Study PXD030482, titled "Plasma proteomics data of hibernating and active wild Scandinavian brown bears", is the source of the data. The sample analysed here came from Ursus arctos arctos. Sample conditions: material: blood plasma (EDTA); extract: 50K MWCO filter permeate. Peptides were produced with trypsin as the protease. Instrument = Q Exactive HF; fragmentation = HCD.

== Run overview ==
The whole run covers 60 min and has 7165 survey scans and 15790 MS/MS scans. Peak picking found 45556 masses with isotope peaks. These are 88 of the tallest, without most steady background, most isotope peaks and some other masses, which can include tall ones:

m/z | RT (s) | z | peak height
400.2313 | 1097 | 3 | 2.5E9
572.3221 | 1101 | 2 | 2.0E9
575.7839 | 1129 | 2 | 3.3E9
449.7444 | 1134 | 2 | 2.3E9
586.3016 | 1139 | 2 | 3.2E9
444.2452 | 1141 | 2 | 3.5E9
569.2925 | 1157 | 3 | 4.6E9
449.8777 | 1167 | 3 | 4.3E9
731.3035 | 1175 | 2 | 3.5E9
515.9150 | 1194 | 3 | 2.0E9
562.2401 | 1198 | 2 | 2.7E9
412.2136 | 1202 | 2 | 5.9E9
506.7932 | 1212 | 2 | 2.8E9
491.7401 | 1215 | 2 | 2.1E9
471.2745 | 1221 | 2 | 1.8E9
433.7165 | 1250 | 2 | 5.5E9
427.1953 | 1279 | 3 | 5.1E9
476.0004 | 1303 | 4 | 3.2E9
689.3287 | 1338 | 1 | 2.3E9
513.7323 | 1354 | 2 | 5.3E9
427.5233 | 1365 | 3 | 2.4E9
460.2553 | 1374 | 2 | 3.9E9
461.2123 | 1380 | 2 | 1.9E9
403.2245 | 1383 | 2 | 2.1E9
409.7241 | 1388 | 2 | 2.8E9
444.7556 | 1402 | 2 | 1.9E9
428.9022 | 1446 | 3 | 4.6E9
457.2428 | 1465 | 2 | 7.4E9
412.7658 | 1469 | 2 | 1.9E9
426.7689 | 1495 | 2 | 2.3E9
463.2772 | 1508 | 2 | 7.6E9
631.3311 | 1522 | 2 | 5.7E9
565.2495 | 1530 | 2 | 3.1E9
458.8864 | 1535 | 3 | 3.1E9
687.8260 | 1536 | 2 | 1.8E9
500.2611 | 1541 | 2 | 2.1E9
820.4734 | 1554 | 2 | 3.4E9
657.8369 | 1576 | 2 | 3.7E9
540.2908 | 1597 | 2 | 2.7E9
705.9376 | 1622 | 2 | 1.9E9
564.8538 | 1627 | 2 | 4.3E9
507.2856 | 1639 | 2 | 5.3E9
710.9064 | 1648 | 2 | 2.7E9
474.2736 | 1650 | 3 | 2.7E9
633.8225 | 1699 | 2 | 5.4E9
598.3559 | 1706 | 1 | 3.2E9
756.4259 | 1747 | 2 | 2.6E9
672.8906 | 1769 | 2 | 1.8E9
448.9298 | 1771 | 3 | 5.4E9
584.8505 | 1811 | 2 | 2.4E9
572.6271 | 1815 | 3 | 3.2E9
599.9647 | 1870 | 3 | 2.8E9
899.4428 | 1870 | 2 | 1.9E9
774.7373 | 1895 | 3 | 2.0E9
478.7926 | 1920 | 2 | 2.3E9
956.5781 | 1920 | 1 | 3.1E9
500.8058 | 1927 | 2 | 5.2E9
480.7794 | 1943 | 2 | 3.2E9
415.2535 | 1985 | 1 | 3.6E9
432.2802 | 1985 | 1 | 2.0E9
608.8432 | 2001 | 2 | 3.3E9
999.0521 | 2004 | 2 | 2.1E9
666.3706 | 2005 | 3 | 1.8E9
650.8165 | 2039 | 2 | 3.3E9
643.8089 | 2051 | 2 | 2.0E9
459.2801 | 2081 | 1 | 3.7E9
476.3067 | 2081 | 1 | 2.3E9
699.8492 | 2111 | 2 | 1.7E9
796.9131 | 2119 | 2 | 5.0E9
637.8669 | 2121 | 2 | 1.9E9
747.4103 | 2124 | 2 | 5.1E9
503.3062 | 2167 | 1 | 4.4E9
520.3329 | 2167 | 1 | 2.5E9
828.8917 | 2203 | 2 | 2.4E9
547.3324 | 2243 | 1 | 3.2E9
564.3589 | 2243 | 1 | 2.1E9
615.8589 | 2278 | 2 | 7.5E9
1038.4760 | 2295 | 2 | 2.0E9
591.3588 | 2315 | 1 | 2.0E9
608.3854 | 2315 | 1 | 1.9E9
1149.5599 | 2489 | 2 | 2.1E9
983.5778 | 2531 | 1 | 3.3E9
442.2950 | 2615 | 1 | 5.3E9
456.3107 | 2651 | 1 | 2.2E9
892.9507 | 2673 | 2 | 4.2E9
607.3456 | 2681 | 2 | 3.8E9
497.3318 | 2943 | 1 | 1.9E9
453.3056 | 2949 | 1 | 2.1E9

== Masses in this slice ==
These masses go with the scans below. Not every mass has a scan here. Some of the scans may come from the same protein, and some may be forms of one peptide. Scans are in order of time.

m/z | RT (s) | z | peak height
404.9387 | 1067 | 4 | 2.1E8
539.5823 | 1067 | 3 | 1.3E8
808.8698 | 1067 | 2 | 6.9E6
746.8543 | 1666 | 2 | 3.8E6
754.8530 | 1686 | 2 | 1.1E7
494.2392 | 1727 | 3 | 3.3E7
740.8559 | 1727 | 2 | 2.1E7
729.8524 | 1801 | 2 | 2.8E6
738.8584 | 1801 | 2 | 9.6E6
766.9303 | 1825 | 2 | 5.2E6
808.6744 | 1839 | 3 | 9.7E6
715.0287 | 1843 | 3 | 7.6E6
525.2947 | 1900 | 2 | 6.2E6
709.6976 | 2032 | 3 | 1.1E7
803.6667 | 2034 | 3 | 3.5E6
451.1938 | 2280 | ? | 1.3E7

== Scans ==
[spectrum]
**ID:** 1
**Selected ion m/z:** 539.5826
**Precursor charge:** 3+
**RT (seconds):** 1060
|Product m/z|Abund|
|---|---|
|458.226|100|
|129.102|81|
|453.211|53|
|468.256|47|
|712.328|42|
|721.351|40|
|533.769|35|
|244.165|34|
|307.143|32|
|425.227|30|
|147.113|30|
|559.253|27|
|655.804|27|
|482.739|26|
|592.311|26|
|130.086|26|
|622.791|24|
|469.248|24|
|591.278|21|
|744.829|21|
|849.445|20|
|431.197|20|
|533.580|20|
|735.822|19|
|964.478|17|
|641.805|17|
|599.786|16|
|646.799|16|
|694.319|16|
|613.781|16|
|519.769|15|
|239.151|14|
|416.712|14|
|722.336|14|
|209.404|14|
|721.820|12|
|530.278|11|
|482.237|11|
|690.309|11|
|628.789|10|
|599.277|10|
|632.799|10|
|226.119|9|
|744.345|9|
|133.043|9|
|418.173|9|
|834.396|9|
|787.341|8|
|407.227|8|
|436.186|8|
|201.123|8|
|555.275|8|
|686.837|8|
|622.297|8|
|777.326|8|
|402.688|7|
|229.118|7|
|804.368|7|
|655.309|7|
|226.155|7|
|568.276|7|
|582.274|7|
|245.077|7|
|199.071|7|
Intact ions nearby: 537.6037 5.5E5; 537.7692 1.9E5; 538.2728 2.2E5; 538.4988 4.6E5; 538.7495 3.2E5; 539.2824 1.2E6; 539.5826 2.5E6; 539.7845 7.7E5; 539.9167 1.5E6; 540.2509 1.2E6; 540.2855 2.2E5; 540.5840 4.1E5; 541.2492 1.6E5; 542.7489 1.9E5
Identified fragments: 129.102 y1-H2O, 130.086 y1-NH3, 133.043 immonium C(cam), 147.113 y1, 245.077 b2, 307.143 y2, 402.688 y6^2, 418.173 y3-H2O, 436.186 y3, 453.211 y7^2, 458.226 y11^3, 468.256 internal DVRP, 482.237 b4-H2O, 533.580 prec-H2O^3, 533.769 b9^2, 559.253 y9^2, 582.274 b10-H2O^2, 591.278 b10^2, 628.789 y10-NH3^2, 646.799 b11-H2O^2, 655.804 b11^2, 686.837 y11^2, 694.319 b6-H2O, 712.328 b6, 735.822 b12^2, 744.345 y12^2, 787.341 y6-NH3, 804.368 y6
Candidate: EDVRPDTPRDEC[Carbamidomethyl]K (confidence 99%)
Source protein: Serotransferrin (TF, A0A452RUE7, Ursus americanus)

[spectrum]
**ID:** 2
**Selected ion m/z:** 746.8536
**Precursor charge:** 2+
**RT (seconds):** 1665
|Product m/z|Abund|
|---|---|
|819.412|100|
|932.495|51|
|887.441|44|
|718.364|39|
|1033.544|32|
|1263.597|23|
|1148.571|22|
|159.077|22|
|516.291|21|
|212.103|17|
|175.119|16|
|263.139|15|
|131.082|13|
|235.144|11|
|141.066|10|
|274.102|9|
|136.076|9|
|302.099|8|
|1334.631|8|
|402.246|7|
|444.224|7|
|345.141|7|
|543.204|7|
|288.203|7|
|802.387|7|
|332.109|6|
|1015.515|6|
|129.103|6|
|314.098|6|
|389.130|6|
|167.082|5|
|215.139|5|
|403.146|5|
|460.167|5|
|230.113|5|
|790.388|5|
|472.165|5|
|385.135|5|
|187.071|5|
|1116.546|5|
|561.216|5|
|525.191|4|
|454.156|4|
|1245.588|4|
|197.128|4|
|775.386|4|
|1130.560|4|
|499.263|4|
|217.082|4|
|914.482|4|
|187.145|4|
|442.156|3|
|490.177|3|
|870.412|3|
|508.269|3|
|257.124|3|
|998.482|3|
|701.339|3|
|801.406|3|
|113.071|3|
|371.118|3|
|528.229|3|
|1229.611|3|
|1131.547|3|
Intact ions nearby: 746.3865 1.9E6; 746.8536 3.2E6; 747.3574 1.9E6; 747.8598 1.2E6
Identified fragments: 131.082 a2, 141.066 b2-H2O, 159.077 b2, 175.119 y1, 187.071 internal AD, 187.145 internal TL-CO, 197.128 internal TL-H2O, 212.103 b3-H2O, 215.139 internal TL, 217.082 internal DT, 230.113 b3, 274.102 internal SAD, 288.203 y2, 302.099 internal ADD, 314.098 internal DDT-H2O, 332.109 internal DDT, 345.141 b4, 389.130 internal SADD, 402.246 y3, 403.146 internal ADDT, 442.156 b5-H2O, 460.167 b5, 499.263 y4-NH3, 508.269 y8-H2O^2, 516.291 y4, 543.204 b6-H2O, 561.216 b6, 701.339 y5-NH3, 718.364 y5, 801.406 y6-H2O, 802.387 y6-NH3, 819.412 y6, 914.482 y7-H2O, 932.495 y7, 1033.544 y8, 1130.560 y9-H2O, 1131.547 y9-NH3, 1148.571 y9, 1245.588 y10-H2O, 1263.597 y10, 1334.631 y11
Candidate: ASADDTLTW[Oxidation]NNLR (confidence 90%)
Source protein: Serotransferrin (TF, A0A452RUE7, Ursus americanus)

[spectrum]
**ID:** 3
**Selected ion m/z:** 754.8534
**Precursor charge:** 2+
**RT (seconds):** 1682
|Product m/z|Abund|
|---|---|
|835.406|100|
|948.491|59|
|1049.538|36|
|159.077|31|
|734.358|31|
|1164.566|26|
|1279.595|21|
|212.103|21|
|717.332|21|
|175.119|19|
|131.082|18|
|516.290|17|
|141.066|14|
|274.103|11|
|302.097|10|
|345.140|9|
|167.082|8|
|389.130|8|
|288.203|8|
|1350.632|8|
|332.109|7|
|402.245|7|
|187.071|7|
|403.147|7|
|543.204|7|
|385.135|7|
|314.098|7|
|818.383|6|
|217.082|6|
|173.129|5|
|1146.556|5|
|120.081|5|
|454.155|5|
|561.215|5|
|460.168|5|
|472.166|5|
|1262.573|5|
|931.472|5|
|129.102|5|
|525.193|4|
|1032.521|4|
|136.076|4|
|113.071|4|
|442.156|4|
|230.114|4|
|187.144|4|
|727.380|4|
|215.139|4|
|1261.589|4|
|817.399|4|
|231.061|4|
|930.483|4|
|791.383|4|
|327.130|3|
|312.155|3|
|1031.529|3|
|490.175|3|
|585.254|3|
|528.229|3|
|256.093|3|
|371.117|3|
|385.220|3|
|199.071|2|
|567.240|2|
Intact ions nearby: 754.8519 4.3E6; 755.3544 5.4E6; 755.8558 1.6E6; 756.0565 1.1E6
Against scan 2, the neutral mass is about 16.00 Da heavier. Shared peaks include that scan's b3, b4, b5, b6, y1, y2, y3 and y4. Shifted by that mass: that scan's y5 to 734.358, y6 to 835.406, y7 to 948.491, y8 to 1049.538, y9 to 1164.566.
Identified fragments: 131.082 a2, 141.066 b2-H2O, 159.077 b2, 175.119 y1, 187.071 internal AD, 187.144 internal TL-CO, 199.071 internal DT-H2O, 212.103 b3-H2O, 215.139 internal TL, 217.082 internal DT, 230.114 b3, 231.061 internal DD, 256.093 internal SAD-H2O, 274.103 internal SAD, 288.203 y2, 302.097 internal ADD, 314.098 internal DDT-H2O, 327.130 b4-H2O, 332.109 internal DDT, 345.140 b4, 385.220 y3-NH3, 389.130 internal SADD, 402.245 y3, 403.147 internal ADDT, 442.156 b5-H2O, 460.168 b5, 516.290 y4, 543.204 b6-H2O, 561.215 b6, 717.332 y5-NH3, 734.358 y5, 817.399 y6-H2O, 818.383 y6-NH3, 835.406 y6, 930.483 y7-H2O, 931.472 y7-NH3, 948.491 y7, 1031.529 y8-H2O, 1032.521 y8-NH3, 1049.538 y8, 1146.556 y9-H2O, 1164.566 y9, 1261.589 y10-H2O, 1262.573 y10-NH3, 1279.595 y10, 1350.632 y11
Candidate: ASADDTLTW[Dioxidation]NNLR (confidence 90%)
Source protein: Serotransferrin (TF, A0A452RUE7, Ursus americanus)

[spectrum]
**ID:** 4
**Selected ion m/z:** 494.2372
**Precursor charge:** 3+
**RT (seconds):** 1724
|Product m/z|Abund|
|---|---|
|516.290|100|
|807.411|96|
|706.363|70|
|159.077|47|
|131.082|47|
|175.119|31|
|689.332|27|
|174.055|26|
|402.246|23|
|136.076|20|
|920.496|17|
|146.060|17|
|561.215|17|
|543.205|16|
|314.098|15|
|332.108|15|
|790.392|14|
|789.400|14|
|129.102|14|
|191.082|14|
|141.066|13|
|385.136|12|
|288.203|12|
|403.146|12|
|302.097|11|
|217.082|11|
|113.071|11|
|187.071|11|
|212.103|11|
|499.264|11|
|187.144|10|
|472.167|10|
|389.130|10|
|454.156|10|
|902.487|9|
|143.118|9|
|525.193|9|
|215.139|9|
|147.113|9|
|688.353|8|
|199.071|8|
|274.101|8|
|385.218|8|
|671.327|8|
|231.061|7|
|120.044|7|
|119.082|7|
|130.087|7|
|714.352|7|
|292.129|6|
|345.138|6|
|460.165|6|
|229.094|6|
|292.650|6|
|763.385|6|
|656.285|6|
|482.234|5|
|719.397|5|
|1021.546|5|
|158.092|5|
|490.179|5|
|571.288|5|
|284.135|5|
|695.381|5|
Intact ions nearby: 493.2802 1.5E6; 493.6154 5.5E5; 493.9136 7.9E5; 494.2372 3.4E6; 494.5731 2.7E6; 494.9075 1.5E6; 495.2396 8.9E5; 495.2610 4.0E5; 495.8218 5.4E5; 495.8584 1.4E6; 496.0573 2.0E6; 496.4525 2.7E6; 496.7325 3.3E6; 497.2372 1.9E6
Against scan 2, the neutral mass is about 12.00 Da lighter. Recurring here: scan 2's b2, b4, b5, b6, y1, y2, y3 and y4. Moved by the same mass: scan 2's y5 to 706.363, y6 to 807.411, y7 to 920.496, y8 to 1021.546.
Identified fragments: 131.082 a2, 141.066 b2-H2O, 158.092 y1-NH3, 159.077 b2, 175.119 y1, 187.071 internal AD, 187.144 internal TL-CO, 199.071 internal DT-H2O, 212.103 b3-H2O, 215.139 internal TL, 217.082 internal DT, 229.094 internal NN, 231.061 internal DD, 288.203 y2, 292.129 internal TW[Trp->Kynurenin], 302.097 internal ADD, 314.098 internal DDT-H2O, 332.108 internal DDT, 345.138 b4, 385.218 y3-NH3, 389.130 internal SADD, 402.246 y3, 403.146 internal ADDT, 460.165 b5, 499.264 y4-NH3, 516.290 y4, 543.205 b6-H2O, 561.215 b6, 656.285 b7-H2O, 689.332 y5-NH3, 706.363 y5, 789.400 y6-H2O, 790.392 y6-NH3, 807.411 y6, 902.487 y7-H2O, 920.496 y7, 1021.546 y8
Candidate: ASADDTLTW[Trp->Kynurenin]NNLR (confidence 90%)
Source protein: Serotransferrin (TF, A0A452RUE7, Ursus americanus)

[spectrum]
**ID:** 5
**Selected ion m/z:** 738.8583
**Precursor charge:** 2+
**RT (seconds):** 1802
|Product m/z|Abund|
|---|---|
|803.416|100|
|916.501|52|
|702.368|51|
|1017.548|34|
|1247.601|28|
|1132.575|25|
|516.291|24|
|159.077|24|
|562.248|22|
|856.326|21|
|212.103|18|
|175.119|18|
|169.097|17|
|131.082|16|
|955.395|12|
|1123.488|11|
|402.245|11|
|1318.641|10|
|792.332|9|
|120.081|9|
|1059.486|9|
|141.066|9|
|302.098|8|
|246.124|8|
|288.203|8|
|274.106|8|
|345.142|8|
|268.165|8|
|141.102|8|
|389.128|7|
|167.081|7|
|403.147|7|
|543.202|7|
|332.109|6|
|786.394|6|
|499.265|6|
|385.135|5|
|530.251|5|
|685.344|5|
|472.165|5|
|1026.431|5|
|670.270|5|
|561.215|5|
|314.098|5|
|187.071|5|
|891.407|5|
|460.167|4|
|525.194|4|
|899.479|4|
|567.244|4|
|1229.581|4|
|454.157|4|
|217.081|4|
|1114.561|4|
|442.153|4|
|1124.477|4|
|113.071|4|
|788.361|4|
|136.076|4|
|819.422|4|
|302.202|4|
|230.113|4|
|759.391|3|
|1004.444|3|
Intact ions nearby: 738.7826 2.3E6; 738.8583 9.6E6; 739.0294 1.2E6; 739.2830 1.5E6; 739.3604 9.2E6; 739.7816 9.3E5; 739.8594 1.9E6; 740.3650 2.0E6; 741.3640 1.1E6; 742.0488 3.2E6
Against scan 4, the neutral mass is about 3.99 Da lighter. Recurring here: that scan's b2, b4, b5, b6, y1, y2, y3 and y4. Moved by the same mass: that scan's y5 to 702.368, y6 to 803.416, y7 to 916.501, y8 to 1017.548.
Identified fragments: 131.082 a2, 141.066 b2-H2O, 159.077 b2, 175.119 y1, 187.071 internal AD, 212.103 b3-H2O, 217.081 internal DT, 230.113 b3, 274.106 internal SAD, 288.203 y2, 302.098 internal ADD, 314.098 internal DDT-H2O, 332.109 internal DDT, 345.142 b4, 389.128 internal SADD, 402.245 y3, 403.147 internal ADDT, 442.153 b5-H2O, 460.167 b5, 499.265 y4-NH3, 516.291 y4, 543.202 b6-H2O, 561.215 b6, 685.344 y5-NH3, 702.368 y5, 786.394 y6-NH3, 803.416 y6, 899.479 y7-NH3, 916.501 y7, 1017.548 y8, 1114.561 y9-H2O, 1132.575 y9, 1229.581 y10-H2O, 1247.601 y10, 1318.641 y11
Candidate: ASADDTLTWNNLR (confidence 99%)
Source protein: Serotransferrin (TF, A0A452RUE7, Ursus americanus)

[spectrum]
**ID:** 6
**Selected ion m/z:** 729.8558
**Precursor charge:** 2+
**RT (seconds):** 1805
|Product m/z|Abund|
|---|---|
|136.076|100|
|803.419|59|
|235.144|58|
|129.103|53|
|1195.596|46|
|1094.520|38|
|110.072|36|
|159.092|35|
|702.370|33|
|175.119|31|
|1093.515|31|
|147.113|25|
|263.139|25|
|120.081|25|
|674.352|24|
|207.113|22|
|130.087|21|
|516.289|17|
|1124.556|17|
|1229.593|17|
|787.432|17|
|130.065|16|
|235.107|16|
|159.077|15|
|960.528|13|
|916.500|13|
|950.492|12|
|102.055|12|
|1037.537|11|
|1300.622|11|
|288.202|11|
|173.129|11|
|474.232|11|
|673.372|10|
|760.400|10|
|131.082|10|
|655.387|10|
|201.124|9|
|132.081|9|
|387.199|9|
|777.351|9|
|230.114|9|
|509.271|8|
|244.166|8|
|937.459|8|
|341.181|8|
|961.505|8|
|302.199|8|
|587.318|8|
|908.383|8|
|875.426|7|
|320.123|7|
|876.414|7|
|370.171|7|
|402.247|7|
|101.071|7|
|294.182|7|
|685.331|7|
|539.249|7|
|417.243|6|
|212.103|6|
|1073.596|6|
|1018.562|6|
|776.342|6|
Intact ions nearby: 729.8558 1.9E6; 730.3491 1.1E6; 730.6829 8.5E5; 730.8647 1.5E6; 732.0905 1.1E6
Identified fragments: 131.082 a2, 159.077 b2, 159.092 immonium W, 175.119 y1, 212.103 b3-H2O, 230.114 b3, 288.202 y2, 402.247 y3, 516.289 y4, 702.370 y5, 803.419 y6, 916.500 y7, 1229.593 y10, 1300.622 y11
Candidate: ASADD[Dehydrated]TLTWNNLR (confidence 35%); or ASAD[Dehydrated]DTLTWNNLR (confidence 35%); or ASADDT[Dehydrated]LTWNNLR (confidence 20%)
Source protein: Serotransferrin (TF, A0A452RUE7, Ursus americanus)

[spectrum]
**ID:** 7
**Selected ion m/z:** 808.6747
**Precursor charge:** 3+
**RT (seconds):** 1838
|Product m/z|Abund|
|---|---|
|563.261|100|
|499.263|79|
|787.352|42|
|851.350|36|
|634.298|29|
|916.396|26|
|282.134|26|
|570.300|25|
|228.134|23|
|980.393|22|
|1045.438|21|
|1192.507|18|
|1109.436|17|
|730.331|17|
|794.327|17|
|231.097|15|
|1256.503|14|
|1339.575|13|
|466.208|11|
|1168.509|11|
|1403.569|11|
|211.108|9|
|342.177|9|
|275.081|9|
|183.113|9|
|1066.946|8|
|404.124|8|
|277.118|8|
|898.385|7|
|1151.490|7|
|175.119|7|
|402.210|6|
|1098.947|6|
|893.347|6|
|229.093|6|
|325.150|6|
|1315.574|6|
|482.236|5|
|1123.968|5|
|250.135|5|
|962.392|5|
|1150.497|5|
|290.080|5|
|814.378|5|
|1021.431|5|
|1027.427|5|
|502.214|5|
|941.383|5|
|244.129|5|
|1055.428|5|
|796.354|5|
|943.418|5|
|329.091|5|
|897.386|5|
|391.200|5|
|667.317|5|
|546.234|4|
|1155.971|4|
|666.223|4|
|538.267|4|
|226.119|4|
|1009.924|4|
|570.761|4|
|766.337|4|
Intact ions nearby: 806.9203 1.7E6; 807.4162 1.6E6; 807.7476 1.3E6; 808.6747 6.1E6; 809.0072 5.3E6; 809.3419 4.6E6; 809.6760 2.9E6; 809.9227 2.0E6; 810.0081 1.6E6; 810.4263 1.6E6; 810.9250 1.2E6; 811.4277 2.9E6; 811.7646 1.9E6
Identified fragments: 175.119 y1, 211.108 b2-NH3, 226.119 internal APG, 228.134 b2, 229.093 internal NN, 244.129 internal DK, 250.135 y5-CH4SO^2, 275.081 internal NC[Carbamidomethyl], 277.118 internal EF, 282.134 y5^2, 290.080 internal C[Carbamidomethyl]E, 325.150 b3-NH3, 342.177 b3, 391.200 internal FDK, 402.210 y4-CH4SO, 404.124 internal NC[Carbamidomethyl]E, 466.208 y4, 499.263 y5-CH4SO, 538.267 internal FDKF, 546.234 y5-NH3, 563.261 y5, 570.300 y6-CH4SO, 634.298 y6, 730.331 y7-CH4SO, 766.337 y13^2, 787.352 y8-CH4SO, 794.327 y7, 851.350 y8, 893.347 b7, 897.386 y15^2, 916.396 y9-CH4SO, 980.393 y9, 1045.438 y10-CH4SO, 1066.946 y18-CH4SO^2, 1098.947 y18^2, 1109.436 y10, 1123.968 y19-CH4SO^2, 1150.497 b9-H2O, 1151.490 b9-NH3, 1155.971 y19^2, 1168.509 b9, 1192.507 y11-CH4SO, 1256.503 y11, 1315.574 b10, 1339.575 y12-CH4SO, 1403.569 y12
Candidate: INNC[Carbamidomethyl]EFDKFFEEGC[Carbamidomethyl]APGSM[Oxidation]R (confidence 99%)
Source protein: Serotransferrin (TF, A0A452RUE7, Ursus americanus)

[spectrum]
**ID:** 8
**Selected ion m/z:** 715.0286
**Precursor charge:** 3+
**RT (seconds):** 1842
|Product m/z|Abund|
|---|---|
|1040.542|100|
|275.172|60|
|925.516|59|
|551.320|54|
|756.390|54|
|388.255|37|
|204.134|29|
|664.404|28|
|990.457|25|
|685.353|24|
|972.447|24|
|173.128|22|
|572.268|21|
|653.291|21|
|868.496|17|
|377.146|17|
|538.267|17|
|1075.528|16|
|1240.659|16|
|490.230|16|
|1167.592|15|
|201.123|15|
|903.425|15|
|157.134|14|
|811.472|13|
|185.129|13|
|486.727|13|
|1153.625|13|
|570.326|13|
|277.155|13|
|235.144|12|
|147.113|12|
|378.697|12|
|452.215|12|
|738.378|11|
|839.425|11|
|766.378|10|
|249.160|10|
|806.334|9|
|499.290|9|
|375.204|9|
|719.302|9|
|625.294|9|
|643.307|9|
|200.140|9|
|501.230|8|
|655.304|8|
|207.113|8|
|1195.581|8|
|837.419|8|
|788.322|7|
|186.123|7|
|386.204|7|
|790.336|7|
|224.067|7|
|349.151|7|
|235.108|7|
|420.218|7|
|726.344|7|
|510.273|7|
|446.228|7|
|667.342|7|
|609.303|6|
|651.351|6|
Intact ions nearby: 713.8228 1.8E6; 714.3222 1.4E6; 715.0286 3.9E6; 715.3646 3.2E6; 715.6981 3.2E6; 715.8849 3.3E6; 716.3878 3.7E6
Identified fragments: 147.113 y1, 157.134 a2, 173.128 internal SL-CO, 185.129 b2, 186.123 y2-H2O, 200.140 internal AK, 201.123 internal SL, 204.134 y2, 275.172 y3, 277.155 b6-NH3^2, 375.204 internal GGFI, 377.146 internal DGGF, 378.697 b8^2, 386.204 internal AKGE, 388.255 y4, 452.215 b9^2, 486.727 b10-H2O^2, 499.290 b5, 551.320 y5, 570.326 b6, 664.404 y6, 667.342 b7-H2O, 685.353 b7, 738.378 b8-H2O, 756.390 b8, 811.472 y7, 839.425 b9-CH4SO, 868.496 y8, 903.425 b9, 925.516 y9, 972.447 b10-H2O, 990.457 b10, 1040.542 y10, 1153.625 y11, 1240.659 y12
Candidate: IAKGEADAM[Oxidation]SLDGGFIYIAGK (confidence 99%)
Source protein: Serotransferrin (TF, A0A452RUE7, Ursus americanus)

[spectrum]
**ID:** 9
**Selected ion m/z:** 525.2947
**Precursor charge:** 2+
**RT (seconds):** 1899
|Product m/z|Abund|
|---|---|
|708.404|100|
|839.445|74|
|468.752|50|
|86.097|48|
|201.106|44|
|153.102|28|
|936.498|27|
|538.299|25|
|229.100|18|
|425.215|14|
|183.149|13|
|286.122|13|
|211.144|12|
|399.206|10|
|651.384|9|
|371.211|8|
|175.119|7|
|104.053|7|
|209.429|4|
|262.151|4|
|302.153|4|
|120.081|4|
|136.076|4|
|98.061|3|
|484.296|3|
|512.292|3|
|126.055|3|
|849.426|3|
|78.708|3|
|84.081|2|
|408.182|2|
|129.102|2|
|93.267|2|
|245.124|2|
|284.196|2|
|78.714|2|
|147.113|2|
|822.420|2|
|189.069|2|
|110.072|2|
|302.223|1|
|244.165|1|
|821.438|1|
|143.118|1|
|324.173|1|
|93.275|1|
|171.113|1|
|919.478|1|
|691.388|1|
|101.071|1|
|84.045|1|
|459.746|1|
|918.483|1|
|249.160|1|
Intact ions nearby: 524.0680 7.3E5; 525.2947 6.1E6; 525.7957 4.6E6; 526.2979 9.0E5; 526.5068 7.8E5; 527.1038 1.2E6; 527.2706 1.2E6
Identified fragments: 86.097 immonium L/I, 104.053 immonium M, 136.076 immonium Y, 143.118 internal GL-CO, 171.113 internal GL, 175.119 y1, 183.149 a2, 189.069 internal MG, 201.106 internal PM-CO, 211.144 b2, 229.100 internal PM, 245.124 y2-NH3, 262.151 y2, 284.196 internal GLL, 286.122 internal PMG, 302.153 internal MGL, 324.173 b3-H2O, 371.211 a4, 399.206 b4, 425.215 y3, 459.746 y8-H2O^2, 468.752 y8^2, 484.296 a5, 512.292 b5, 538.299 y4, 651.384 y5, 708.404 y6, 821.438 y7-H2O, 822.420 y7-NH3, 839.445 y7, 918.483 y8-H2O, 919.478 y8-NH3, 936.498 y8
Candidate: IPMGLLYSR (confidence 99%)
Source protein: Serotransferrin (TF, A0A452RUE7, Ursus americanus)

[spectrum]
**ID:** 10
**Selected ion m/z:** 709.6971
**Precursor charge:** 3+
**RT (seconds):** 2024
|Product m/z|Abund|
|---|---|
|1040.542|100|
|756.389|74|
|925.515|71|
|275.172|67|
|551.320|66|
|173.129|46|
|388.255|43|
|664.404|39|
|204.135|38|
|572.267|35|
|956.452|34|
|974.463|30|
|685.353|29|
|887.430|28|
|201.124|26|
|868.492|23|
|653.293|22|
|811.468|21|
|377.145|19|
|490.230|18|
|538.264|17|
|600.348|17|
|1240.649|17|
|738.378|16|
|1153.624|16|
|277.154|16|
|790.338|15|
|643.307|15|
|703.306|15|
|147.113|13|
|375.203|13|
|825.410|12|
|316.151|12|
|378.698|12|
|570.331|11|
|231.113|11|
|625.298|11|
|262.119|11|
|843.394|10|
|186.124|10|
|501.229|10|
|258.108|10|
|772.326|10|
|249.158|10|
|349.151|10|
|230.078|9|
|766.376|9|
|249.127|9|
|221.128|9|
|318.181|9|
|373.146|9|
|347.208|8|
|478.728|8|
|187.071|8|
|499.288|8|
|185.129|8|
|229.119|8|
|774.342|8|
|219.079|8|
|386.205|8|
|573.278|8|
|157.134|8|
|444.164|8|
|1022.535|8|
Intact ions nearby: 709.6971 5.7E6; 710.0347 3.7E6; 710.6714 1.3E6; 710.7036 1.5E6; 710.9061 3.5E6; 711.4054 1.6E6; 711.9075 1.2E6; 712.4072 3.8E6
Relative to scan 8, the neutral mass is about 15.99 Da lighter. The peaks in common include that scan's y5, y6, y7, y8, y9, y10, y11 and y12. Shifted by that mass: that scan's b9 to 887.430, b10 to 974.463.
Identified fragments: 147.113 y1, 157.134 a2, 173.129 internal SL-CO, 185.129 b2, 186.124 y2-H2O, 187.071 internal GE, 201.124 internal SL, 204.135 y2, 219.079 internal MS, 229.119 internal LD, 230.078 internal DGG, 258.108 internal GEA, 262.119 internal GGF, 275.172 y3, 277.154 b6-NH3^2, 316.151 internal SLD, 318.181 internal GFI, 375.203 internal GGFI, 377.145 internal DGGF, 378.698 b8^2, 386.205 internal AKGE, 388.255 y4, 478.728 b10-H2O^2, 499.288 b5, 551.320 y5, 664.404 y6, 685.353 b7, 738.378 b8-H2O, 756.389 b8, 811.468 y7, 868.492 y8, 887.430 b9, 925.515 y9, 956.452 b10-H2O, 974.463 b10, 1022.535 y10-H2O, 1040.542 y10, 1153.624 y11, 1240.649 y12
Candidate: IAKGEADAMSLDGGFIYIAGK (confidence 99%)
Source protein: Serotransferrin (TF, A0A452RUE7, Ursus americanus)

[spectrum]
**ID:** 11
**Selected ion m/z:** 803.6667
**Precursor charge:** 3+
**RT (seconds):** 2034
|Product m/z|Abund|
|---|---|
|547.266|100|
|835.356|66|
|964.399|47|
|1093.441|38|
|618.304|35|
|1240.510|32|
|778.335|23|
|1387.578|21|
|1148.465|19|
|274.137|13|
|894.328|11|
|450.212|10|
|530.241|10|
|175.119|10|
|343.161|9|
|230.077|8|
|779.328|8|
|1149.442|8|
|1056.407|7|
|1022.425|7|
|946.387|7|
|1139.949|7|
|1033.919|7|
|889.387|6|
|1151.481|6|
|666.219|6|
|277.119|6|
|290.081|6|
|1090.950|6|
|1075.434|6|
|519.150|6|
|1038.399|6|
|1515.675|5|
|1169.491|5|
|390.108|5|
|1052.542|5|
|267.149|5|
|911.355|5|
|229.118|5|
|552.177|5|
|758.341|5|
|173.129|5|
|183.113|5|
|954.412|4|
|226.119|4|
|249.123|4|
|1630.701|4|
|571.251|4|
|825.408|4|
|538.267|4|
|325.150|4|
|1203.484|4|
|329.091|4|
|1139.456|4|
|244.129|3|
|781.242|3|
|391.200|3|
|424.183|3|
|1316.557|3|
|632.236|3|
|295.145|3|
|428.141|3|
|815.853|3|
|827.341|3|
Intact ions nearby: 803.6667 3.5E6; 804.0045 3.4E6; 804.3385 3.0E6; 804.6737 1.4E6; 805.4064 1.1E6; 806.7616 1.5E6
Identified fragments: 175.119 y1, 226.119 internal APG, 229.118 b2, 230.077 internal N[Deamidated]N, 244.129 internal DK, 249.123 internal EF-CO, 267.149 internal FF-CO, 274.137 y5^2, 277.119 internal EF, 290.081 internal C[Carbamidomethyl]E, 295.145 internal FF, 325.150 b3-H2O, 343.161 b3, 390.108 internal N[Deamidated]NC[Carbamidomethyl], 391.200 internal FDK, 450.212 y4, 519.150 internal N[Deamidated]NC[Carbamidomethyl]E, 530.241 y5-NH3, 538.267 internal FDKF, 547.266 y5, 552.177 internal C[Carbamidomethyl]EFD, 618.304 y6, 632.236 b5, 758.341 y13^2, 778.335 y7, 815.853 y14^2, 835.356 y8, 889.387 y15^2, 894.328 b7, 946.387 y9-H2O, 964.399 y9, 1022.425 b8, 1033.919 y17^2, 1075.434 y10-H2O, 1090.950 y18^2, 1093.441 y10, 1139.456 y19-H2O^2, 1139.949 y19-NH3^2, 1148.465 y19^2, 1151.481 b9-H2O, 1169.491 b9, 1240.510 y11, 1316.557 b10, 1387.578 y12, 1515.675 y13, 1630.701 y14
Candidate: IN[Deamidated]NC[Carbamidomethyl]EFDKFFEEGC[Carbamidomethyl]APGSMR (confidence 98%)
Source protein: Serotransferrin (TF, A0A452RUE7, Ursus americanus)

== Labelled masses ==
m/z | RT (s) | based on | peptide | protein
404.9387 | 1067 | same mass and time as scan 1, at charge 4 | EDVRPDTPRDEC[Carbamidomethyl]K | Serotransferrin (A0A452RUE7)
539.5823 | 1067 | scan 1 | EDVRPDTPRDEC[Carbamidomethyl]K | Serotransferrin (A0A452RUE7)
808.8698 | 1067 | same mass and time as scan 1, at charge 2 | EDVRPDTPRDEC[Carbamidomethyl]K | Serotransferrin (A0A452RUE7)
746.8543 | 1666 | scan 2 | ASADDTLTW[Oxidation]NNLR | Serotransferrin (A0A452RUE7)
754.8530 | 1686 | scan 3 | ASADDTLTW[Dioxidation]NNLR | Serotransferrin (A0A452RUE7)
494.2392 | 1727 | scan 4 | ASADDTLTW[Trp->Kynurenin]NNLR | Serotransferrin (A0A452RUE7)
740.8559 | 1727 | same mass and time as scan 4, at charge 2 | ASADDTLTW[Trp->Kynurenin]NNLR | Serotransferrin (A0A452RUE7)
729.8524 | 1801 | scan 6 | ASADD[Dehydrated]TLTWNNLR (site uncertain) | Serotransferrin (A0A452RUE7)
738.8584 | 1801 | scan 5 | ASADDTLTWNNLR | Serotransferrin (A0A452RUE7)
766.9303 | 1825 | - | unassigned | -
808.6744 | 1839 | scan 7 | INNC[Carbamidomethyl]EFDKFFEEGC[Carbamidomethyl]APGSM[Oxidation]R | Serotransferrin (A0A452RUE7)
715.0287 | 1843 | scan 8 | IAKGEADAM[Oxidation]SLDGGFIYIAGK | Serotransferrin (A0A452RUE7)
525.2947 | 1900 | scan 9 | IPMGLLYSR | Serotransferrin (A0A452RUE7)
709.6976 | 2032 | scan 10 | IAKGEADAMSLDGGFIYIAGK | Serotransferrin (A0A452RUE7)
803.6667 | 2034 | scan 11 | IN[Deamidated]NC[Carbamidomethyl]EFDKFFEEGC[Carbamidomethyl]APGSMR | Serotransferrin (A0A452RUE7)
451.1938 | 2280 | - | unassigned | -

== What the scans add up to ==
- Scans 1, 2, 3, 4, 5, 6, 7, 8, 9, 10 and 11: 5 peptides of Serotransferrin (TF, A0A452RUE7, Ursus americanus). These scans cover residues 353-365, 406-426, 460-472 and 489-517 of its 709 residues.